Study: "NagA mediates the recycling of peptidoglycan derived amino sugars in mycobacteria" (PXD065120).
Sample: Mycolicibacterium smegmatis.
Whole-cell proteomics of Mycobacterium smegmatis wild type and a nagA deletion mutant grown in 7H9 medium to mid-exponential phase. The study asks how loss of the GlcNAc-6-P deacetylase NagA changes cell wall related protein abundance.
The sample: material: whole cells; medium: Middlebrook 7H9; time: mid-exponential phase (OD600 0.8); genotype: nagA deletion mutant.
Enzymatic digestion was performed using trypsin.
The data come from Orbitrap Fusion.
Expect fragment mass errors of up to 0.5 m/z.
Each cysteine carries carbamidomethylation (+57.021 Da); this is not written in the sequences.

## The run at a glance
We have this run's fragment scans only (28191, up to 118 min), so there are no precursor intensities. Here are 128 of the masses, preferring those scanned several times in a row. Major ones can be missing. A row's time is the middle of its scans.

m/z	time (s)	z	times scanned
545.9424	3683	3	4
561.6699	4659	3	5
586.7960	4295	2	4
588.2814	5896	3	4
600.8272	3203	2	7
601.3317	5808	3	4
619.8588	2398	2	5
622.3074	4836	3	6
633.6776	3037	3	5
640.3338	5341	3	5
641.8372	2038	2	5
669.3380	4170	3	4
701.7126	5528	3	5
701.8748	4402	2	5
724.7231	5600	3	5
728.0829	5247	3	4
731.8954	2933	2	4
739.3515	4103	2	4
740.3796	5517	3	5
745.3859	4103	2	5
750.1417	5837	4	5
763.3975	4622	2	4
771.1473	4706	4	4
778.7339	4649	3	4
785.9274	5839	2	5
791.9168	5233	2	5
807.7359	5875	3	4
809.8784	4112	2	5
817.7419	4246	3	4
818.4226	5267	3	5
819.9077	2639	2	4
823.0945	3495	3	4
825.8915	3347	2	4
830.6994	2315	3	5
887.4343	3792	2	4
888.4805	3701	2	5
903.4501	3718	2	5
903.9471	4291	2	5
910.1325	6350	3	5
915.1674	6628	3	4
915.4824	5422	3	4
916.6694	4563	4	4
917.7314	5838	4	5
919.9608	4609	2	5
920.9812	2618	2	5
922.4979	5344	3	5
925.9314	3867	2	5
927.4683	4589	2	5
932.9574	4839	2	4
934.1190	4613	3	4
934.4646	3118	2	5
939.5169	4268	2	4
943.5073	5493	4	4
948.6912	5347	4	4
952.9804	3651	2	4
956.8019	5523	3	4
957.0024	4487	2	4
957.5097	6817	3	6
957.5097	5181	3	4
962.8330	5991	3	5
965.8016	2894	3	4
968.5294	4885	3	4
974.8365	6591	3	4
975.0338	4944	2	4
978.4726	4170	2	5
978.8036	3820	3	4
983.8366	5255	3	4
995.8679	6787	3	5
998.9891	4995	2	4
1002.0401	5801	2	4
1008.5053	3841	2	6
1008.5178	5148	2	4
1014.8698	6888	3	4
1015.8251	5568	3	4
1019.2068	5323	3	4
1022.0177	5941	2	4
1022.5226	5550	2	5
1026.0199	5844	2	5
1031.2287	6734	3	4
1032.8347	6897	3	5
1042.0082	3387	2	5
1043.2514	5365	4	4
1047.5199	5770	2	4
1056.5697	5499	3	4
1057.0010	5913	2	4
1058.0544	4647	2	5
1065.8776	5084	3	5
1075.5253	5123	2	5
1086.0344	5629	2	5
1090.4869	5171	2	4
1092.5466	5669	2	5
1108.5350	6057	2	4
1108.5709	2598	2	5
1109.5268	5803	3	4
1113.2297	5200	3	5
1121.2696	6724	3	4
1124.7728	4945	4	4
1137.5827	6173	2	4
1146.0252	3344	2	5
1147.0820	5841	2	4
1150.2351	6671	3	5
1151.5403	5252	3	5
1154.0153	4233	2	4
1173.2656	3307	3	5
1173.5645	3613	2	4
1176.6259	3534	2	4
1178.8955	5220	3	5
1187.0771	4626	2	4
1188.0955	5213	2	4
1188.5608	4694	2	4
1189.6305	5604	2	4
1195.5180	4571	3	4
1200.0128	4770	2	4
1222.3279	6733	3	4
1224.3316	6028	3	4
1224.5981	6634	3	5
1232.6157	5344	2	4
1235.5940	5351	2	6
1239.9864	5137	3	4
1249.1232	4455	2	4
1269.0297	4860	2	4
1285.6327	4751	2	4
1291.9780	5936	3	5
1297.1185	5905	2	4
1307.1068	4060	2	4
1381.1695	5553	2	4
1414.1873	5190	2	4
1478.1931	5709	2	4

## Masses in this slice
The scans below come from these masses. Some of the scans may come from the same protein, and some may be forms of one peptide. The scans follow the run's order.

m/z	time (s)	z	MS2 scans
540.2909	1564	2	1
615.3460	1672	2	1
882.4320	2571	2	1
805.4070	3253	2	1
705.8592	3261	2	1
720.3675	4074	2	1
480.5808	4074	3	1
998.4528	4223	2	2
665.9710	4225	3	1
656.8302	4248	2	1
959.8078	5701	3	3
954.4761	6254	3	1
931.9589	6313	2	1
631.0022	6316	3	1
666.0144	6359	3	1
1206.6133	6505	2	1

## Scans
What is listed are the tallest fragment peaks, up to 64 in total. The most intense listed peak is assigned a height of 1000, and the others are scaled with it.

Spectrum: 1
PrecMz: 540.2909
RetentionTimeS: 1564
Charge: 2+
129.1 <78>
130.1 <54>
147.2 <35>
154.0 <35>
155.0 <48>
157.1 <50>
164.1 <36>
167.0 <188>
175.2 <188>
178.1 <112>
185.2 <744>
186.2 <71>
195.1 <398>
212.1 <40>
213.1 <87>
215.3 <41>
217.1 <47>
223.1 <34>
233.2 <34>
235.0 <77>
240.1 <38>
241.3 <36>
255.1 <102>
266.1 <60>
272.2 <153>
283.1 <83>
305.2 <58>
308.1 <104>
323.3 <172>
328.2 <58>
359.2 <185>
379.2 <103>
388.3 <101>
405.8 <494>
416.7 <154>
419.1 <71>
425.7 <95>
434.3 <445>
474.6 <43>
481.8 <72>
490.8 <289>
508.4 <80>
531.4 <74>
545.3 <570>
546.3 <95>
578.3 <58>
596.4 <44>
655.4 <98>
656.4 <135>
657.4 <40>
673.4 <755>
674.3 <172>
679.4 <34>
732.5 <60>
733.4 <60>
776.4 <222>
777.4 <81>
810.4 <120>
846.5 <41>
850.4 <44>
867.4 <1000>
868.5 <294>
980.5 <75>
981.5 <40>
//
Proposed peptide: VIGHQWSPR
How sure: 0.99
Fragment ions: y(1) at 175.2 | y(2) at 272.2 | y(3) at 359.2 | y(4) at 545.3 | y(5) at 673.4 | y(6) at 810.4 | y(6)++ at 405.8 | y(7) at 867.4 | y(7)++ at 434.3 | y(8) at 980.5 | y(8)++ at 490.8 | b(2) at 213.1 | y(1)-H2O at 157.1 | y(2)-NH3 at 255.1 | y(5)-H2O at 655.4 | y(5)-NH3 at 656.4 | y(7)-NH3 at 850.4 | b(2)-H2O at 195.1 | a(2) at 185.2 | a(4) at 379.2 | precursor-H2O++ at 531.4 | y(4) iso1 at 546.3 | y(5)-NH3 iso1 at 657.4 | y(5) iso1 at 674.3 | y(7) iso1 at 868.5 | y(8) iso1 at 981.5

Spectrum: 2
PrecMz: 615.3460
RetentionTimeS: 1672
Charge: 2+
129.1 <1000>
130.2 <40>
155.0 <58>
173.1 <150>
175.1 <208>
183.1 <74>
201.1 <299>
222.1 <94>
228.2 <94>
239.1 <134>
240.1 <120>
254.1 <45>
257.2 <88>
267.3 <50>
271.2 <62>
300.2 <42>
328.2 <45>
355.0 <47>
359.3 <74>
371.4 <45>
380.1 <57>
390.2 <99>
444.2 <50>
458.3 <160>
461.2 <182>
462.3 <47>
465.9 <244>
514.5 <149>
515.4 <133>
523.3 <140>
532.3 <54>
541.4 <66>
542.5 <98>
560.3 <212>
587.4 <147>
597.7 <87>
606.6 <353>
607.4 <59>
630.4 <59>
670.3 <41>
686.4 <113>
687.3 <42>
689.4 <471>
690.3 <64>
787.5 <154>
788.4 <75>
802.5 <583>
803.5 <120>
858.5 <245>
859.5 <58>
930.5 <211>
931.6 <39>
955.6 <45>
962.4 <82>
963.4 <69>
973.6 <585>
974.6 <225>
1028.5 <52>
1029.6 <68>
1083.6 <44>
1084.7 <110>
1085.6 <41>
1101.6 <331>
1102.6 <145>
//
Proposed peptide: EAVKLEVAGSAR
How sure: 0.99
Fragment ions: y(1) at 175.1 | y(4) at 390.2 | y(5) at 461.2 | y(6) at 560.3 | y(7) at 689.4 | y(8) at 802.5 | y(9) at 930.5 | y(9)++ at 465.9 | y(10) at 1029.6 | b(2) at 201.1 | b(3) at 300.2 | b(5) at 541.4 | b(6) at 670.3 | y(2)-H2O at 228.2 | y(5)-NH3 at 444.2 | y(11)-NH3 at 1083.6 | b(2)-H2O at 183.1 | b(5)-H2O at 523.3 | a(2) at 173.1 | precursor-H2O++ at 606.6 | y(5) iso1 at 462.3 | y(7) iso1 at 690.3 | y(8) iso1 at 803.5 | y(9) iso1 at 931.6

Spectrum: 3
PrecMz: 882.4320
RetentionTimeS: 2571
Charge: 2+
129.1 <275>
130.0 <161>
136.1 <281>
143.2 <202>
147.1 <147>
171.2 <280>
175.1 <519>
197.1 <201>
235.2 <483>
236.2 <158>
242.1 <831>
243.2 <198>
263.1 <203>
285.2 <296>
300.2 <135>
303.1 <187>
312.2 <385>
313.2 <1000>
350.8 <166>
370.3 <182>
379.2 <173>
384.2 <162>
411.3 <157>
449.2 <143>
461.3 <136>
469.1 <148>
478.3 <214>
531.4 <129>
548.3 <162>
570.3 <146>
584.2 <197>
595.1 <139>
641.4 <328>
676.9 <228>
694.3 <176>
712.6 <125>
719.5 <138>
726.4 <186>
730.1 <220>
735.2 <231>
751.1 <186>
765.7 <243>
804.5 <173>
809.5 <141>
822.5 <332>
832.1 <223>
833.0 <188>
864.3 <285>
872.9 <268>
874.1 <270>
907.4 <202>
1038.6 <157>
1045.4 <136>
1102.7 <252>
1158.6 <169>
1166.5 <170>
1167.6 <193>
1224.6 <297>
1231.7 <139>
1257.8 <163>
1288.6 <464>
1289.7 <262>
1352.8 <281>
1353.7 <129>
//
Proposed peptide: VAAAVGEGSM(ox)AVM(ox)FVHR
How sure: 0.99
Fragment ions: y(1) at 175.1 | y(2) at 312.2 | y(3) at 411.3 | y(6) at 804.5 | y(10) at 1166.5 | y(12) at 1352.8 | y(12)++ at 676.9 | y(13)++ at 726.4 | b(2) at 171.2 | b(3) at 242.1 | b(4) at 313.2 | a(2) at 143.2 | a(4) at 285.2 | a(7) at 570.3

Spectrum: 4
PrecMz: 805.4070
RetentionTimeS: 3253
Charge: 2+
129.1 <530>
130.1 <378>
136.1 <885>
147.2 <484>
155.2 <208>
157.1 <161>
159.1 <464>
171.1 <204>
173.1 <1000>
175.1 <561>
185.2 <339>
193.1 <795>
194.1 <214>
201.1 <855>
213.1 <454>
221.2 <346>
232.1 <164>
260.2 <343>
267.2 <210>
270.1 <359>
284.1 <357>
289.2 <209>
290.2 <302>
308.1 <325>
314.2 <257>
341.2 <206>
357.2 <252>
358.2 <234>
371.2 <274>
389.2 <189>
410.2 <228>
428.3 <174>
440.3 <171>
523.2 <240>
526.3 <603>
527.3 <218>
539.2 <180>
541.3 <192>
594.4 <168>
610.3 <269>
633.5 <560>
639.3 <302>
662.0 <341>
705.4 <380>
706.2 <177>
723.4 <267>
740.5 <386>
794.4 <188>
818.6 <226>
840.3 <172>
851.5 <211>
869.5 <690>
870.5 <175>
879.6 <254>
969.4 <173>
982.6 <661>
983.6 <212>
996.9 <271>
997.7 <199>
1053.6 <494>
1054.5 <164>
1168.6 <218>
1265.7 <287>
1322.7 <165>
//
Proposed peptide: AESGPDALETLHELK
How sure: 0.99
Fragment ions: y(1) at 147.2 | y(2) at 260.2 | y(3) at 389.2 | y(4) at 526.3 | y(5) at 639.3 | y(6) at 740.5 | y(7) at 869.5 | y(8) at 982.6 | y(9) at 1053.6 | y(10) at 1168.6 | y(11) at 1265.7 | y(11)++ at 633.5 | y(12) at 1322.7 | y(12)++ at 662.0 | y(13)++ at 705.4 | b(2) at 201.1 | y(1)-H2O at 129.1 | y(3)-H2O at 371.2 | y(7)-H2O at 851.5 | b(3)-H2O at 270.1 | b(6)-H2O at 539.2 | b(7)-H2O at 610.3 | b(8)-H2O at 723.4 | a(2) at 173.1 | y(4) iso1 at 527.3 | y(7) iso1 at 870.5 | y(8) iso1 at 983.6 | y(9) iso1 at 1054.5

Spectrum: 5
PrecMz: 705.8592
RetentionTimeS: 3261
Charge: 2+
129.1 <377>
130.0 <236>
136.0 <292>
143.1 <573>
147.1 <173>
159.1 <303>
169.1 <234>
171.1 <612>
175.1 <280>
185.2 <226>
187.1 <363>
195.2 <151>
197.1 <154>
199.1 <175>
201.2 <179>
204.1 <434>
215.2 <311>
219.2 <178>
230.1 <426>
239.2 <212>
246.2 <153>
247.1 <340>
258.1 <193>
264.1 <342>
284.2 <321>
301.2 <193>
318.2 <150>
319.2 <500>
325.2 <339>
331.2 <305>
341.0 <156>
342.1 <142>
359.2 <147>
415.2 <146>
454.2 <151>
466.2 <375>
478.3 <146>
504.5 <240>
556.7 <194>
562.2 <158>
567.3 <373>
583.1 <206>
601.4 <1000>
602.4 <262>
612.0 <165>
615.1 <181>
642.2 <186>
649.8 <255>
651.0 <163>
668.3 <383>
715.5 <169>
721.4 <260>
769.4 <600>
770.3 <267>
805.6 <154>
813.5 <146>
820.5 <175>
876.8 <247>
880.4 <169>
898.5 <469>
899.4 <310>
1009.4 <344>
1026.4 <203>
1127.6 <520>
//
Proposed peptide: GLLTQETTTFDGK
How sure: 0.99
Fragment ions: y(1) at 147.1 | y(2) at 204.1 | y(3) at 319.2 | y(4) at 466.2 | y(5) at 567.3 | y(6) at 668.3 | y(7) at 769.4 | y(8) at 898.5 | y(9) at 1026.4 | y(10) at 1127.6 | b(2) at 171.1 | b(3) at 284.2 | b(6) at 642.2 | y(1)-H2O at 129.1 | y(3)-H2O at 301.2 | y(8)-H2O at 880.4 | a(2) at 143.1 | a(7) at 715.5 | y(7) iso1 at 770.3 | y(8) iso1 at 899.4

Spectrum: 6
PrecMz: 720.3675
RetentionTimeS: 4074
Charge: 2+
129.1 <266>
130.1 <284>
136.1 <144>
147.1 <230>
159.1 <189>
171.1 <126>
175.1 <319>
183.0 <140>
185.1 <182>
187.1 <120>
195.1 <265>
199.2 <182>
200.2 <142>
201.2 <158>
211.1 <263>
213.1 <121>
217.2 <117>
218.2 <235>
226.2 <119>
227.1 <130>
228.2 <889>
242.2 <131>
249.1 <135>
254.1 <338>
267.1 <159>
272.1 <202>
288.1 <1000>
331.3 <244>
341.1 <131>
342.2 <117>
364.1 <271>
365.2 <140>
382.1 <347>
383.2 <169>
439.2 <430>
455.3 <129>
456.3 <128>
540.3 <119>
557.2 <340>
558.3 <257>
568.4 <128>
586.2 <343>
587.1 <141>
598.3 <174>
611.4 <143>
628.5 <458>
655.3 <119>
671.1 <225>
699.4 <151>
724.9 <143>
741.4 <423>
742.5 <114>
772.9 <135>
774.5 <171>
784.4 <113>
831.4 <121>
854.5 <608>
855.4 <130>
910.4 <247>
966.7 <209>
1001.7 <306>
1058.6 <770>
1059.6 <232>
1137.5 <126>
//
Proposed peptide: DEHGFILAGPDLR
How sure: 0.99
Fragment ions: y(1) at 175.1 | y(2) at 288.1 | y(5) at 557.2 | y(6) at 628.5 | y(7) at 741.4 | y(8) at 854.5 | y(9) at 1001.7 | y(10) at 1058.6 | b(3) at 382.1 | b(4) at 439.2 | b(5) at 586.2 | b(6) at 699.4 | y(5)-NH3 at 540.3 | y(6)-NH3 at 611.4 | b(2)-H2O at 227.1 | b(3)-H2O at 364.1 | a(2) at 217.2 | a(7) at 784.4 | b(5) iso1 at 587.1 | y(7) iso1 at 742.5 | y(8) iso1 at 855.4 | y(10) iso1 at 1059.6

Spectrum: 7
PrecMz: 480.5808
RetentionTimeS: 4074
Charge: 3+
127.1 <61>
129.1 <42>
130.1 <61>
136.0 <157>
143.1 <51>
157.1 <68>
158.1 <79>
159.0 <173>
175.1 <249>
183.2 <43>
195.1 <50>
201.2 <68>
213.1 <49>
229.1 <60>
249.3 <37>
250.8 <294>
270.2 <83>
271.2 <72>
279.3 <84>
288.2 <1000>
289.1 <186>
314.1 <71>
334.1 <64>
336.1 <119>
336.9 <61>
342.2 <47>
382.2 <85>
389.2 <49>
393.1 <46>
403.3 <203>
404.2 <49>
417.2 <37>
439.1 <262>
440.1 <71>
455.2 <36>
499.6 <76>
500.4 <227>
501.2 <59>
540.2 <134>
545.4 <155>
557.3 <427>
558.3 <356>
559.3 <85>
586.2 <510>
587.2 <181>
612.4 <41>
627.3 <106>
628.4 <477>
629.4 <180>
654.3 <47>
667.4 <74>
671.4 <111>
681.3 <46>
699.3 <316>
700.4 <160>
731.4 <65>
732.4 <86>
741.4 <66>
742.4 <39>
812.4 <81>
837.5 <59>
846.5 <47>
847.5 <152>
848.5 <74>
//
Same neutral mass as scan 6, in a different charge state and at about the same time. The peaks in common include that scan's b(4), b(5), b(6), y(1), y(2), y(5), y(6) and y(7).
Proposed peptide: DEHGFILAGPDLR
How sure: 0.99
Fragment ions: y(1) at 175.1 | y(2) at 288.2 | y(3) at 403.3 | y(4) at 500.4 | y(4)++ at 250.8 | y(5) at 557.3 | y(5)++ at 279.3 | y(6) at 628.4 | y(7) at 741.4 | b(3) at 382.2 | b(4) at 439.1 | b(5) at 586.2 | b(6) at 699.3 | b(7) at 812.4 | y(1)-NH3 at 158.1 | y(2)-H2O at 270.2 | y(5)-NH3 at 540.2 | y(8)-NH3 at 837.5 | b(6)-H2O at 681.3 | y(3) iso1 at 404.2 | b(4) iso1 at 440.1 | y(4) iso1 at 501.2 | b(5) iso1 at 587.2 | y(6) iso1 at 629.4 | b(6) iso1 at 700.4 | y(7) iso1 at 742.4

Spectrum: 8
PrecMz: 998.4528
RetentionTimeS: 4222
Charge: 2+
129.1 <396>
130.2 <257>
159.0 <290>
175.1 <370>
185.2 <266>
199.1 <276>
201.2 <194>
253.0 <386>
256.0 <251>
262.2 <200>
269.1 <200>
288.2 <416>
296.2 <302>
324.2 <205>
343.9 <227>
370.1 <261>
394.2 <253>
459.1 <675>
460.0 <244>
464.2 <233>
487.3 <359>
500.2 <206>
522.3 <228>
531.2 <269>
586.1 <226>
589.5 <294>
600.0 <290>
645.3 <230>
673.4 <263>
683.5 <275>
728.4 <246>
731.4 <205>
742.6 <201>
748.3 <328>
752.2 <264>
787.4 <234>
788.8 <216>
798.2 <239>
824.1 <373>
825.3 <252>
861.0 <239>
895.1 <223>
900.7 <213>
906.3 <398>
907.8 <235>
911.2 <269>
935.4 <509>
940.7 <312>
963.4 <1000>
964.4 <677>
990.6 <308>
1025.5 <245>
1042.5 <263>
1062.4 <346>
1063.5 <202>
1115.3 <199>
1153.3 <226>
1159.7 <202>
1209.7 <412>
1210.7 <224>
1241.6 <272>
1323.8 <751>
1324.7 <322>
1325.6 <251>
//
Proposed peptide: YADHWNFVGGTPEEFAR
How sure: 0.99
Fragment ions: y(1) at 175.1 | y(4) at 522.3 | y(6) at 748.3 | y(8) at 906.3 | y(9) at 963.4 | y(10) at 1062.4 | y(11) at 1209.7 | y(12) at 1323.8 | y(14)++ at 824.1 | b(4) at 487.3 | b(6) at 787.4 | a(4) at 459.1 | a(5) at 645.3 | b(5) or b(12)++ at 673.4 | imm W at 159.0 | y(9) iso1 at 964.4 | y(10) iso1 at 1063.5 | y(11) iso1 at 1210.7 | y(12) iso1 at 1324.7

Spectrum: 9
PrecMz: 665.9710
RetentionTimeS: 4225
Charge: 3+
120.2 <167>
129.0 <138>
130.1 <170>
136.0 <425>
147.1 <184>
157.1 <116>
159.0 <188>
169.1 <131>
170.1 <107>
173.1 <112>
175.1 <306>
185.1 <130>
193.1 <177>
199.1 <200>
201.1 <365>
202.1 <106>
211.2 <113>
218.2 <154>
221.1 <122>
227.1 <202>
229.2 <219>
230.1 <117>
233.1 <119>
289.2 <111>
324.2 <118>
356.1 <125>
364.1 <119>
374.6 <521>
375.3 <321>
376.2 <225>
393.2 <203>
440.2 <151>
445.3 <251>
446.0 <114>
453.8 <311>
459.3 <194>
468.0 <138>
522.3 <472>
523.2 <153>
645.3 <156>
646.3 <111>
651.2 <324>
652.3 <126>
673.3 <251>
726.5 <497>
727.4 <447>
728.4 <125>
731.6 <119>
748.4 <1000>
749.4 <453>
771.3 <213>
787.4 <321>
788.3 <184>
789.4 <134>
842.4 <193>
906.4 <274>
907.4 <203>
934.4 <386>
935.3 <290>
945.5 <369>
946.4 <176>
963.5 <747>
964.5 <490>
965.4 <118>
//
The same neutral mass as scan 8, in a different charge state and at about the same time. Shared peaks include that scan's b(6), y(1), y(4), y(6), y(8) and y(9).
Proposed peptide: YADHWNFVGGTPEEFAR
How sure: 0.99
Fragment ions: y(1) at 175.1 | y(3) at 393.2 | y(4) at 522.3 | y(5) at 651.2 | y(6) at 748.4 | y(8) at 906.4 | y(8)++ at 453.8 | y(9) at 963.5 | b(5) at 673.3 | b(6) at 787.4 | b(7) at 934.4 | b(7)++ at 468.0 | y(1)-H2O at 157.1 | y(2)-NH3 at 229.2 | y(3)-H2O at 375.3 | a(5) at 645.3 | imm F at 120.2 | imm Y at 136.0 | imm W at 159.0 | y(4) iso1 at 523.2 | y(5) iso1 at 652.3 | y(6) iso1 at 749.4 | b(6) iso1 at 788.3 | y(8) iso1 at 907.4 | b(7) iso1 at 935.3 | y(9) iso1 at 964.5

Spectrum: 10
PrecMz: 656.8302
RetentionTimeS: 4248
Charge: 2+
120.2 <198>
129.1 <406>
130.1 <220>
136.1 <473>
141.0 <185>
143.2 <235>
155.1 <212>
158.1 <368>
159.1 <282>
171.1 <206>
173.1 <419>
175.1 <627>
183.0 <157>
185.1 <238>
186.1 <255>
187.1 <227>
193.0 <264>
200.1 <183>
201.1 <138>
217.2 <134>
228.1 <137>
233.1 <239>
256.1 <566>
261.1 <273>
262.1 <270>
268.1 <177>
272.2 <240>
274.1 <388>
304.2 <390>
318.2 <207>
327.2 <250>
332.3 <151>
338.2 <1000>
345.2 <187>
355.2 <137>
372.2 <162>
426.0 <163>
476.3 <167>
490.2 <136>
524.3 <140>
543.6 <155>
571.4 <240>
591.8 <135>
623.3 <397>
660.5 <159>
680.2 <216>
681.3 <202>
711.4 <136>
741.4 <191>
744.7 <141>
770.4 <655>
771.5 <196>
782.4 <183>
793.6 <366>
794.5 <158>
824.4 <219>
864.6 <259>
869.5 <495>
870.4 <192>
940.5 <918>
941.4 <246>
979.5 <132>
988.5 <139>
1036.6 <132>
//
Proposed peptide: GDTVAVFVADYR
How sure: 0.99
Fragment ions: y(1) at 175.1 | y(2) at 338.2 | y(4) at 524.3 | y(5) at 623.3 | y(6) at 770.4 | y(7) at 869.5 | y(8) at 940.5 | b(2) at 173.1 | b(3) at 274.1 | y(1)-NH3 at 158.1 | b(2)-H2O at 155.1 | b(3)-H2O at 256.1 | b(4)-H2O at 355.2 | a(4) at 345.2 | imm F at 120.2 | imm Y at 136.1 | y(7) iso1 at 870.4 | y(8) iso1 at 941.4

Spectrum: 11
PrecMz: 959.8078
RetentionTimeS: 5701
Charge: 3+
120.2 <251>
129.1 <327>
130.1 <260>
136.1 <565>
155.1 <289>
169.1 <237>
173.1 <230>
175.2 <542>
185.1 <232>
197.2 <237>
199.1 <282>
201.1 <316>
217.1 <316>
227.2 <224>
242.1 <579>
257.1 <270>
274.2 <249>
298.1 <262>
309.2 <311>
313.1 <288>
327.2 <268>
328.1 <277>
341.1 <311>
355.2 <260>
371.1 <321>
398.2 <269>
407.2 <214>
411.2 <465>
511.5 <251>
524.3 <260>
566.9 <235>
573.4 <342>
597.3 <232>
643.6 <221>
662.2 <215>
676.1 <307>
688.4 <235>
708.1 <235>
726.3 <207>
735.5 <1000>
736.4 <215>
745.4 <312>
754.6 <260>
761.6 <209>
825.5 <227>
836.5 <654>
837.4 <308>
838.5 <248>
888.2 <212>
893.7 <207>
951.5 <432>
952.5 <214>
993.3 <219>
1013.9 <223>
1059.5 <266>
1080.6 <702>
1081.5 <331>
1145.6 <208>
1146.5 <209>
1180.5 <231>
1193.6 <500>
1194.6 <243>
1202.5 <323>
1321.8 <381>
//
Proposed peptide: GPSLEASM(ox)SYYLIQQIEDTPNIHVR
How sure: 0.99
Fragment ions: y(1) at 175.2 | y(2) at 274.2 | y(3) at 411.2 | y(4) at 524.3 | y(6) at 735.5 | y(7) at 836.5 | y(8) at 951.5 | y(9) at 1080.6 | y(10) at 1193.6 | y(10)++ at 597.3 | y(11) at 1321.8 | b(2) at 155.1 | b(3) at 242.1 | b(4) at 355.2 | b(11) at 1202.5 | a(4) at 327.2 | imm Y at 136.1 | y(6) iso1 at 736.4 | y(7) iso1 at 837.4 | y(8) iso1 at 952.5 | y(9) iso1 at 1081.5 | y(10) iso1 at 1194.6

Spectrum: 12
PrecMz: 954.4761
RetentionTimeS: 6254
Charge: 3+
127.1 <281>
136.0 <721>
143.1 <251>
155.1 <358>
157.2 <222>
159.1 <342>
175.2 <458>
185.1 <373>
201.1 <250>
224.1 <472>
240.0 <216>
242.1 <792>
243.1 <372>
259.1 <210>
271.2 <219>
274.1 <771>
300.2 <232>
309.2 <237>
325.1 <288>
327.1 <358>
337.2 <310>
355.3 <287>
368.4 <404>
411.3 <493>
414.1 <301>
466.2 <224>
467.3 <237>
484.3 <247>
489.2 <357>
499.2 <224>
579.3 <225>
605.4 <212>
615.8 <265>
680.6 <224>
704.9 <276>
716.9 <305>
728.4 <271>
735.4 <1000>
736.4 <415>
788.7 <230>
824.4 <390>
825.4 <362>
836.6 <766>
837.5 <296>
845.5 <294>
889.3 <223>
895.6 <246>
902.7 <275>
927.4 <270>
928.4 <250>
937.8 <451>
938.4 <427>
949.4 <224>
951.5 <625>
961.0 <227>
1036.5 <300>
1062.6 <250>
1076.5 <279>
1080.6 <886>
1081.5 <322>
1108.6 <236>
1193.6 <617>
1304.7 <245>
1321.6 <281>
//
Relative to scan 11, the neutral mass is about 16.00 Da lighter. Recurring here: scan 11's y(2), y(3), y(6), y(7), y(8), y(9), y(10) and y(11).
Proposed peptide: GPSLEASMSYYLIQQIEDTPNIHVR
How sure: 0.99
Fragment ions: y(1) at 175.2 | y(2) at 274.1 | y(3) at 411.3 | y(6) at 735.4 | y(6)++ at 368.4 | y(7) at 836.6 | y(8) at 951.5 | y(9) at 1080.6 | y(10) at 1193.6 | y(11) at 1321.6 | b(2) at 155.1 | b(3) at 242.1 | b(4) at 355.3 | b(5) at 484.3 | y(1)-H2O at 157.2 | y(9)-H2O at 1062.6 | y(11)-NH3 at 1304.7 | b(3)-H2O at 224.1 | b(4)-H2O at 337.2 | b(5)-H2O at 466.2 | a(2) at 127.1 | y(17)-NH3++ or y(17)-H2O++ at 1036.5 | imm Y at 136.0 | y(6) iso1 at 736.4 | y(7) iso1 at 837.5 | y(9) iso1 at 1081.5

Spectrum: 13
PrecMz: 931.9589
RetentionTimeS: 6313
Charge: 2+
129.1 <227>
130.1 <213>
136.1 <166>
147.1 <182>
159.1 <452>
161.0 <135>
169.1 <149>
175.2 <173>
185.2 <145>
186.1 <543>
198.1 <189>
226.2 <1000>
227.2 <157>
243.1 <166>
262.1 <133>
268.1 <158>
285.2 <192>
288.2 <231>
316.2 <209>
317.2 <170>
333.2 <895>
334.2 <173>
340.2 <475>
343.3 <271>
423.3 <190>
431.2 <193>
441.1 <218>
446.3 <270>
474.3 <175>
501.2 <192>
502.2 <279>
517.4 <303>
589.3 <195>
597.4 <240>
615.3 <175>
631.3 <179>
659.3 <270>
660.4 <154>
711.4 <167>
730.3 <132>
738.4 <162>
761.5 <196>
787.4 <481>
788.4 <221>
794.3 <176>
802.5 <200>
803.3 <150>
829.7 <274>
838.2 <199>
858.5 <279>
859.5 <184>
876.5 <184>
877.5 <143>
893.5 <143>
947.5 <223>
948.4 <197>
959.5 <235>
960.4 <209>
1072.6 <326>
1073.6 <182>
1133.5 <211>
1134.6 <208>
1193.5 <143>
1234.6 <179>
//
Proposed peptide: TSPQNTTWADMLAIWK
How sure: 0.99
Fragment ions: y(1) at 147.1 | y(2) at 333.2 | y(3) at 446.3 | y(4) at 517.4 | y(6) at 761.5 | y(7) at 876.5 | y(8) at 947.5 | y(8)++ at 474.3 | y(9) at 1133.5 | y(10) at 1234.6 | y(14)++ at 838.2 | b(7) at 730.3 | y(1)-H2O at 129.1 | y(2)-NH3 at 316.2 | y(7)-H2O at 858.5 | b(3)-H2O at 268.1 | a(2) at 161.0 | a(9) at 959.5 | imm W at 159.1

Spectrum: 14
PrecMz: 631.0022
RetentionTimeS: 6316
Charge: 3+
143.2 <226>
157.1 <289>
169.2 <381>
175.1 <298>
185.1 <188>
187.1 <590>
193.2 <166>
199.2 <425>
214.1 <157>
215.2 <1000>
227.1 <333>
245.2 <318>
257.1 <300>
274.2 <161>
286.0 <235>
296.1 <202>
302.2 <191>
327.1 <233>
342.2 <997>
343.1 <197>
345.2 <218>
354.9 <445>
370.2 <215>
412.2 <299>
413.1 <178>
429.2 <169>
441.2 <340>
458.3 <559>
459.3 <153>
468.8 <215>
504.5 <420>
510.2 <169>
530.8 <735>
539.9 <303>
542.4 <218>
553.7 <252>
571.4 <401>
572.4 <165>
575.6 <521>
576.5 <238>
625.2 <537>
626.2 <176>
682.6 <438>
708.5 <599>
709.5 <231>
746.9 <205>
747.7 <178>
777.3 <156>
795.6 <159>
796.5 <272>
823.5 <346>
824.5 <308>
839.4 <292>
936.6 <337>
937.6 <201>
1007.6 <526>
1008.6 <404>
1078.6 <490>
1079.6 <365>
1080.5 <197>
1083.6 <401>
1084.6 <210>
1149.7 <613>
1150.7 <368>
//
Proposed peptide: VDSPEDVAAALDHLLAVR
How sure: 0.99
Fragment ions: y(1) at 175.1 | y(2) at 274.2 | y(3) at 345.2 | y(4) at 458.3 | y(5) at 571.4 | y(6) at 708.5 | y(6)++ at 354.9 | y(7) at 823.5 | y(7)++ at 412.2 | y(8) at 936.6 | y(8)++ at 468.8 | y(9) at 1007.6 | y(9)++ at 504.5 | y(10) at 1078.6 | y(10)++ at 539.9 | y(11) at 1149.7 | y(11)++ at 575.6 | y(13)++ at 682.6 | y(14)++ at 746.9 | y(15)++ at 795.6 | y(16)++ at 839.4 | b(2) at 215.2 | b(3) at 302.2 | y(1)-H2O at 157.1 | b(5)-H2O at 510.2 | a(2) at 187.1 | y(15)+++ or y(10)-H2O++ at 530.8 | y(4) iso1 at 459.3 | y(5) iso1 at 572.4 | y(6) iso1 at 709.5 | y(8) iso1 at 937.6 | y(9) iso1 at 1008.6 | y(10) iso1 at 1079.6 | y(11) iso1 at 1150.7

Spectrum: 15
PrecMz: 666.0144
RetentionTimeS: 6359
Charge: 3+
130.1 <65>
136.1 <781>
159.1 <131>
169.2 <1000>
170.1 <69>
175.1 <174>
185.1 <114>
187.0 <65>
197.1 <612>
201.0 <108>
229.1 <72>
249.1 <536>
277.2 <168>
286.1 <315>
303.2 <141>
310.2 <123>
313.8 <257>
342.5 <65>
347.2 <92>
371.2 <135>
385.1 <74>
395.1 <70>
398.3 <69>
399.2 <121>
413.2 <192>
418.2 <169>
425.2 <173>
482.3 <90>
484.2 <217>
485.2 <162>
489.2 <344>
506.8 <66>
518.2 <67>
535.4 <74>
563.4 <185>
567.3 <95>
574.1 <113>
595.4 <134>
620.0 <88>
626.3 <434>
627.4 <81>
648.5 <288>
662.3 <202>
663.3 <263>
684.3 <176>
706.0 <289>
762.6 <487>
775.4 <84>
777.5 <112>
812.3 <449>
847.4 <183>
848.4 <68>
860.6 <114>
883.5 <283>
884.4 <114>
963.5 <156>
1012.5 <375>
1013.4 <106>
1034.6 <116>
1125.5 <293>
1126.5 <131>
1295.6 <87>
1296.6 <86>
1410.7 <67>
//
Proposed peptide: LYPVIDGLLEAWHAAGDR
How sure: 0.99
Fragment ions: y(1) at 175.1 | y(3) at 347.2 | y(4) at 418.2 | y(5) at 489.2 | y(6) at 626.3 | y(6)++ at 313.8 | y(7) at 812.3 | y(8) at 883.5 | y(9) at 1012.5 | y(9)++ at 506.8 | y(10) at 1125.5 | y(10)++ at 563.4 | y(11)++ at 620.0 | y(12) at 1295.6 | y(12)++ at 648.5 | y(13) at 1410.7 | y(13)++ at 706.0 | y(14)++ at 762.6 | y(16)++ at 860.6 | y(16)+++ at 574.1 | b(2) at 277.2 | a(2) at 249.1 | imm Y at 136.1 | imm W at 159.1 | y(6) iso1 at 627.4 | y(8) iso1 at 884.4 | y(9) iso1 at 1013.4 | y(10) iso1 at 1126.5 | y(12) iso1 at 1296.6

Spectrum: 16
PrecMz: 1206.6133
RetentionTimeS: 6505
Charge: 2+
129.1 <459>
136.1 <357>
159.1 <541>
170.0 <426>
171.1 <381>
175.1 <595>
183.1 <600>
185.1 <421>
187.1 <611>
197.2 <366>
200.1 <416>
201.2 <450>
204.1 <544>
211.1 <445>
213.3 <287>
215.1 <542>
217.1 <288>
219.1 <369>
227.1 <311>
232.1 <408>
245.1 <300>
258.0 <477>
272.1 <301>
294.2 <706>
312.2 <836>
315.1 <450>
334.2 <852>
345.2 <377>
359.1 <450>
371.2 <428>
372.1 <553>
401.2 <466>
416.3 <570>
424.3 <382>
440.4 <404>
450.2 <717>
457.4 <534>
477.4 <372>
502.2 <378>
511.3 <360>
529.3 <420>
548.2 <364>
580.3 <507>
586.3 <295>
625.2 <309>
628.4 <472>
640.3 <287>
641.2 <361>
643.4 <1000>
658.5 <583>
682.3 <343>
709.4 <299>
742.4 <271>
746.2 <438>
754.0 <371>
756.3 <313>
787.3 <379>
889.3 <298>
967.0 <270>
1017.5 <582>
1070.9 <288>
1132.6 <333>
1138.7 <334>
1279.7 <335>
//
Proposed peptide: FADLTGAEVGATFDQFVGGIALGR
How sure: 0.99
Fragment ions: y(1) at 175.1 | y(2) at 232.1 | y(3) at 345.2 | y(4) at 416.3 | y(5) at 529.3 | y(6) at 586.3 | y(7) at 643.4 | y(8) at 742.4 | y(10) at 1017.5 | y(11) at 1132.6 | y(12) at 1279.7 | y(12)++ at 640.3 | b(2) at 219.1 | b(3) at 334.2 | b(5) at 548.2 | b(2)-H2O at 201.2 | b(8)-H2O at 787.3

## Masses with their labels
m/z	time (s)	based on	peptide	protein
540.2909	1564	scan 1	VIGHQWSPR	Response regulator receiver modulated FAD-dependent pyridine nucleotide-disulfide oxidoreductase (I7FGH9)
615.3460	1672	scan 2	EAVKLEVAGSAR	Response regulator receiver modulated FAD-dependent pyridine nucleotide-disulfide oxidoreductase (I7FGH9)
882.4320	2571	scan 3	VAAAVGEGSM(ox)AVM(ox)FVHR	Response regulator receiver modulated FAD-dependent pyridine nucleotide-disulfide oxidoreductase (I7FGH9)
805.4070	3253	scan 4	AESGPDALETLHELK	Response regulator receiver modulated FAD-dependent pyridine nucleotide-disulfide oxidoreductase (I7FGH9)
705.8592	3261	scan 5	GLLTQETTTFDGK	Luciferase-like protein (I7GFT1)
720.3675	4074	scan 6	DEHGFILAGPDLR	Response regulator receiver modulated FAD-dependent pyridine nucleotide-disulfide oxidoreductase (I7FGH9)
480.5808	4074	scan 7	DEHGFILAGPDLR	Response regulator receiver modulated FAD-dependent pyridine nucleotide-disulfide oxidoreductase (I7FGH9)
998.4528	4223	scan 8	YADHWNFVGGTPEEFAR	Luciferase-like protein (I7GFT1)
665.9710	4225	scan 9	YADHWNFVGGTPEEFAR	Luciferase-like protein (I7GFT1)
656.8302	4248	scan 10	GDTVAVFVADYR	Response regulator receiver modulated FAD-dependent pyridine nucleotide-disulfide oxidoreductase (I7FGH9)
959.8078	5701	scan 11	GPSLEASM(ox)SYYLIQQIEDTPNIHVR	Response regulator receiver modulated FAD-dependent pyridine nucleotide-disulfide oxidoreductase (I7FGH9)
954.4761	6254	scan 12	GPSLEASMSYYLIQQIEDTPNIHVR	Response regulator receiver modulated FAD-dependent pyridine nucleotide-disulfide oxidoreductase (I7FGH9)
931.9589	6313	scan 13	TSPQNTTWADMLAIWK	Luciferase-like protein (I7GFT1)
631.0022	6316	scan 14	VDSPEDVAAALDHLLAVR	otsB
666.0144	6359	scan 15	LYPVIDGLLEAWHAAGDR	Response regulator receiver modulated FAD-dependent pyridine nucleotide-disulfide oxidoreductase (I7FGH9)
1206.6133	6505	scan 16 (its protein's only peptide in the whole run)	FADLTGAEVGATFDQFVGGIALGR	Diacetyl reductase [(S)-acetoin forming] (I7GDB9) (rests on one peptide)

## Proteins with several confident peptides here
- Scans 1, 2, 3, 4, 6, 7, 10, 11, 12 and 15: 8 peptides of Response regulator receiver modulated FAD-dependent pyridine nucleotide-disulfide oxidoreductase (MSMEI_1480, I7FGH9). These scans cover residues 43-57, 60-71, 129-146, 153-161, 312-323, 415-439, 495-507 and 542-558 of its 563 residues.
- Scans 5, 8, 9 and 13: 3 peptides of Luciferase-like protein (MSMEI_6285, I7GFT1). These scans cover residues 36-51, 167-179 and 217-233 of its 313 residues.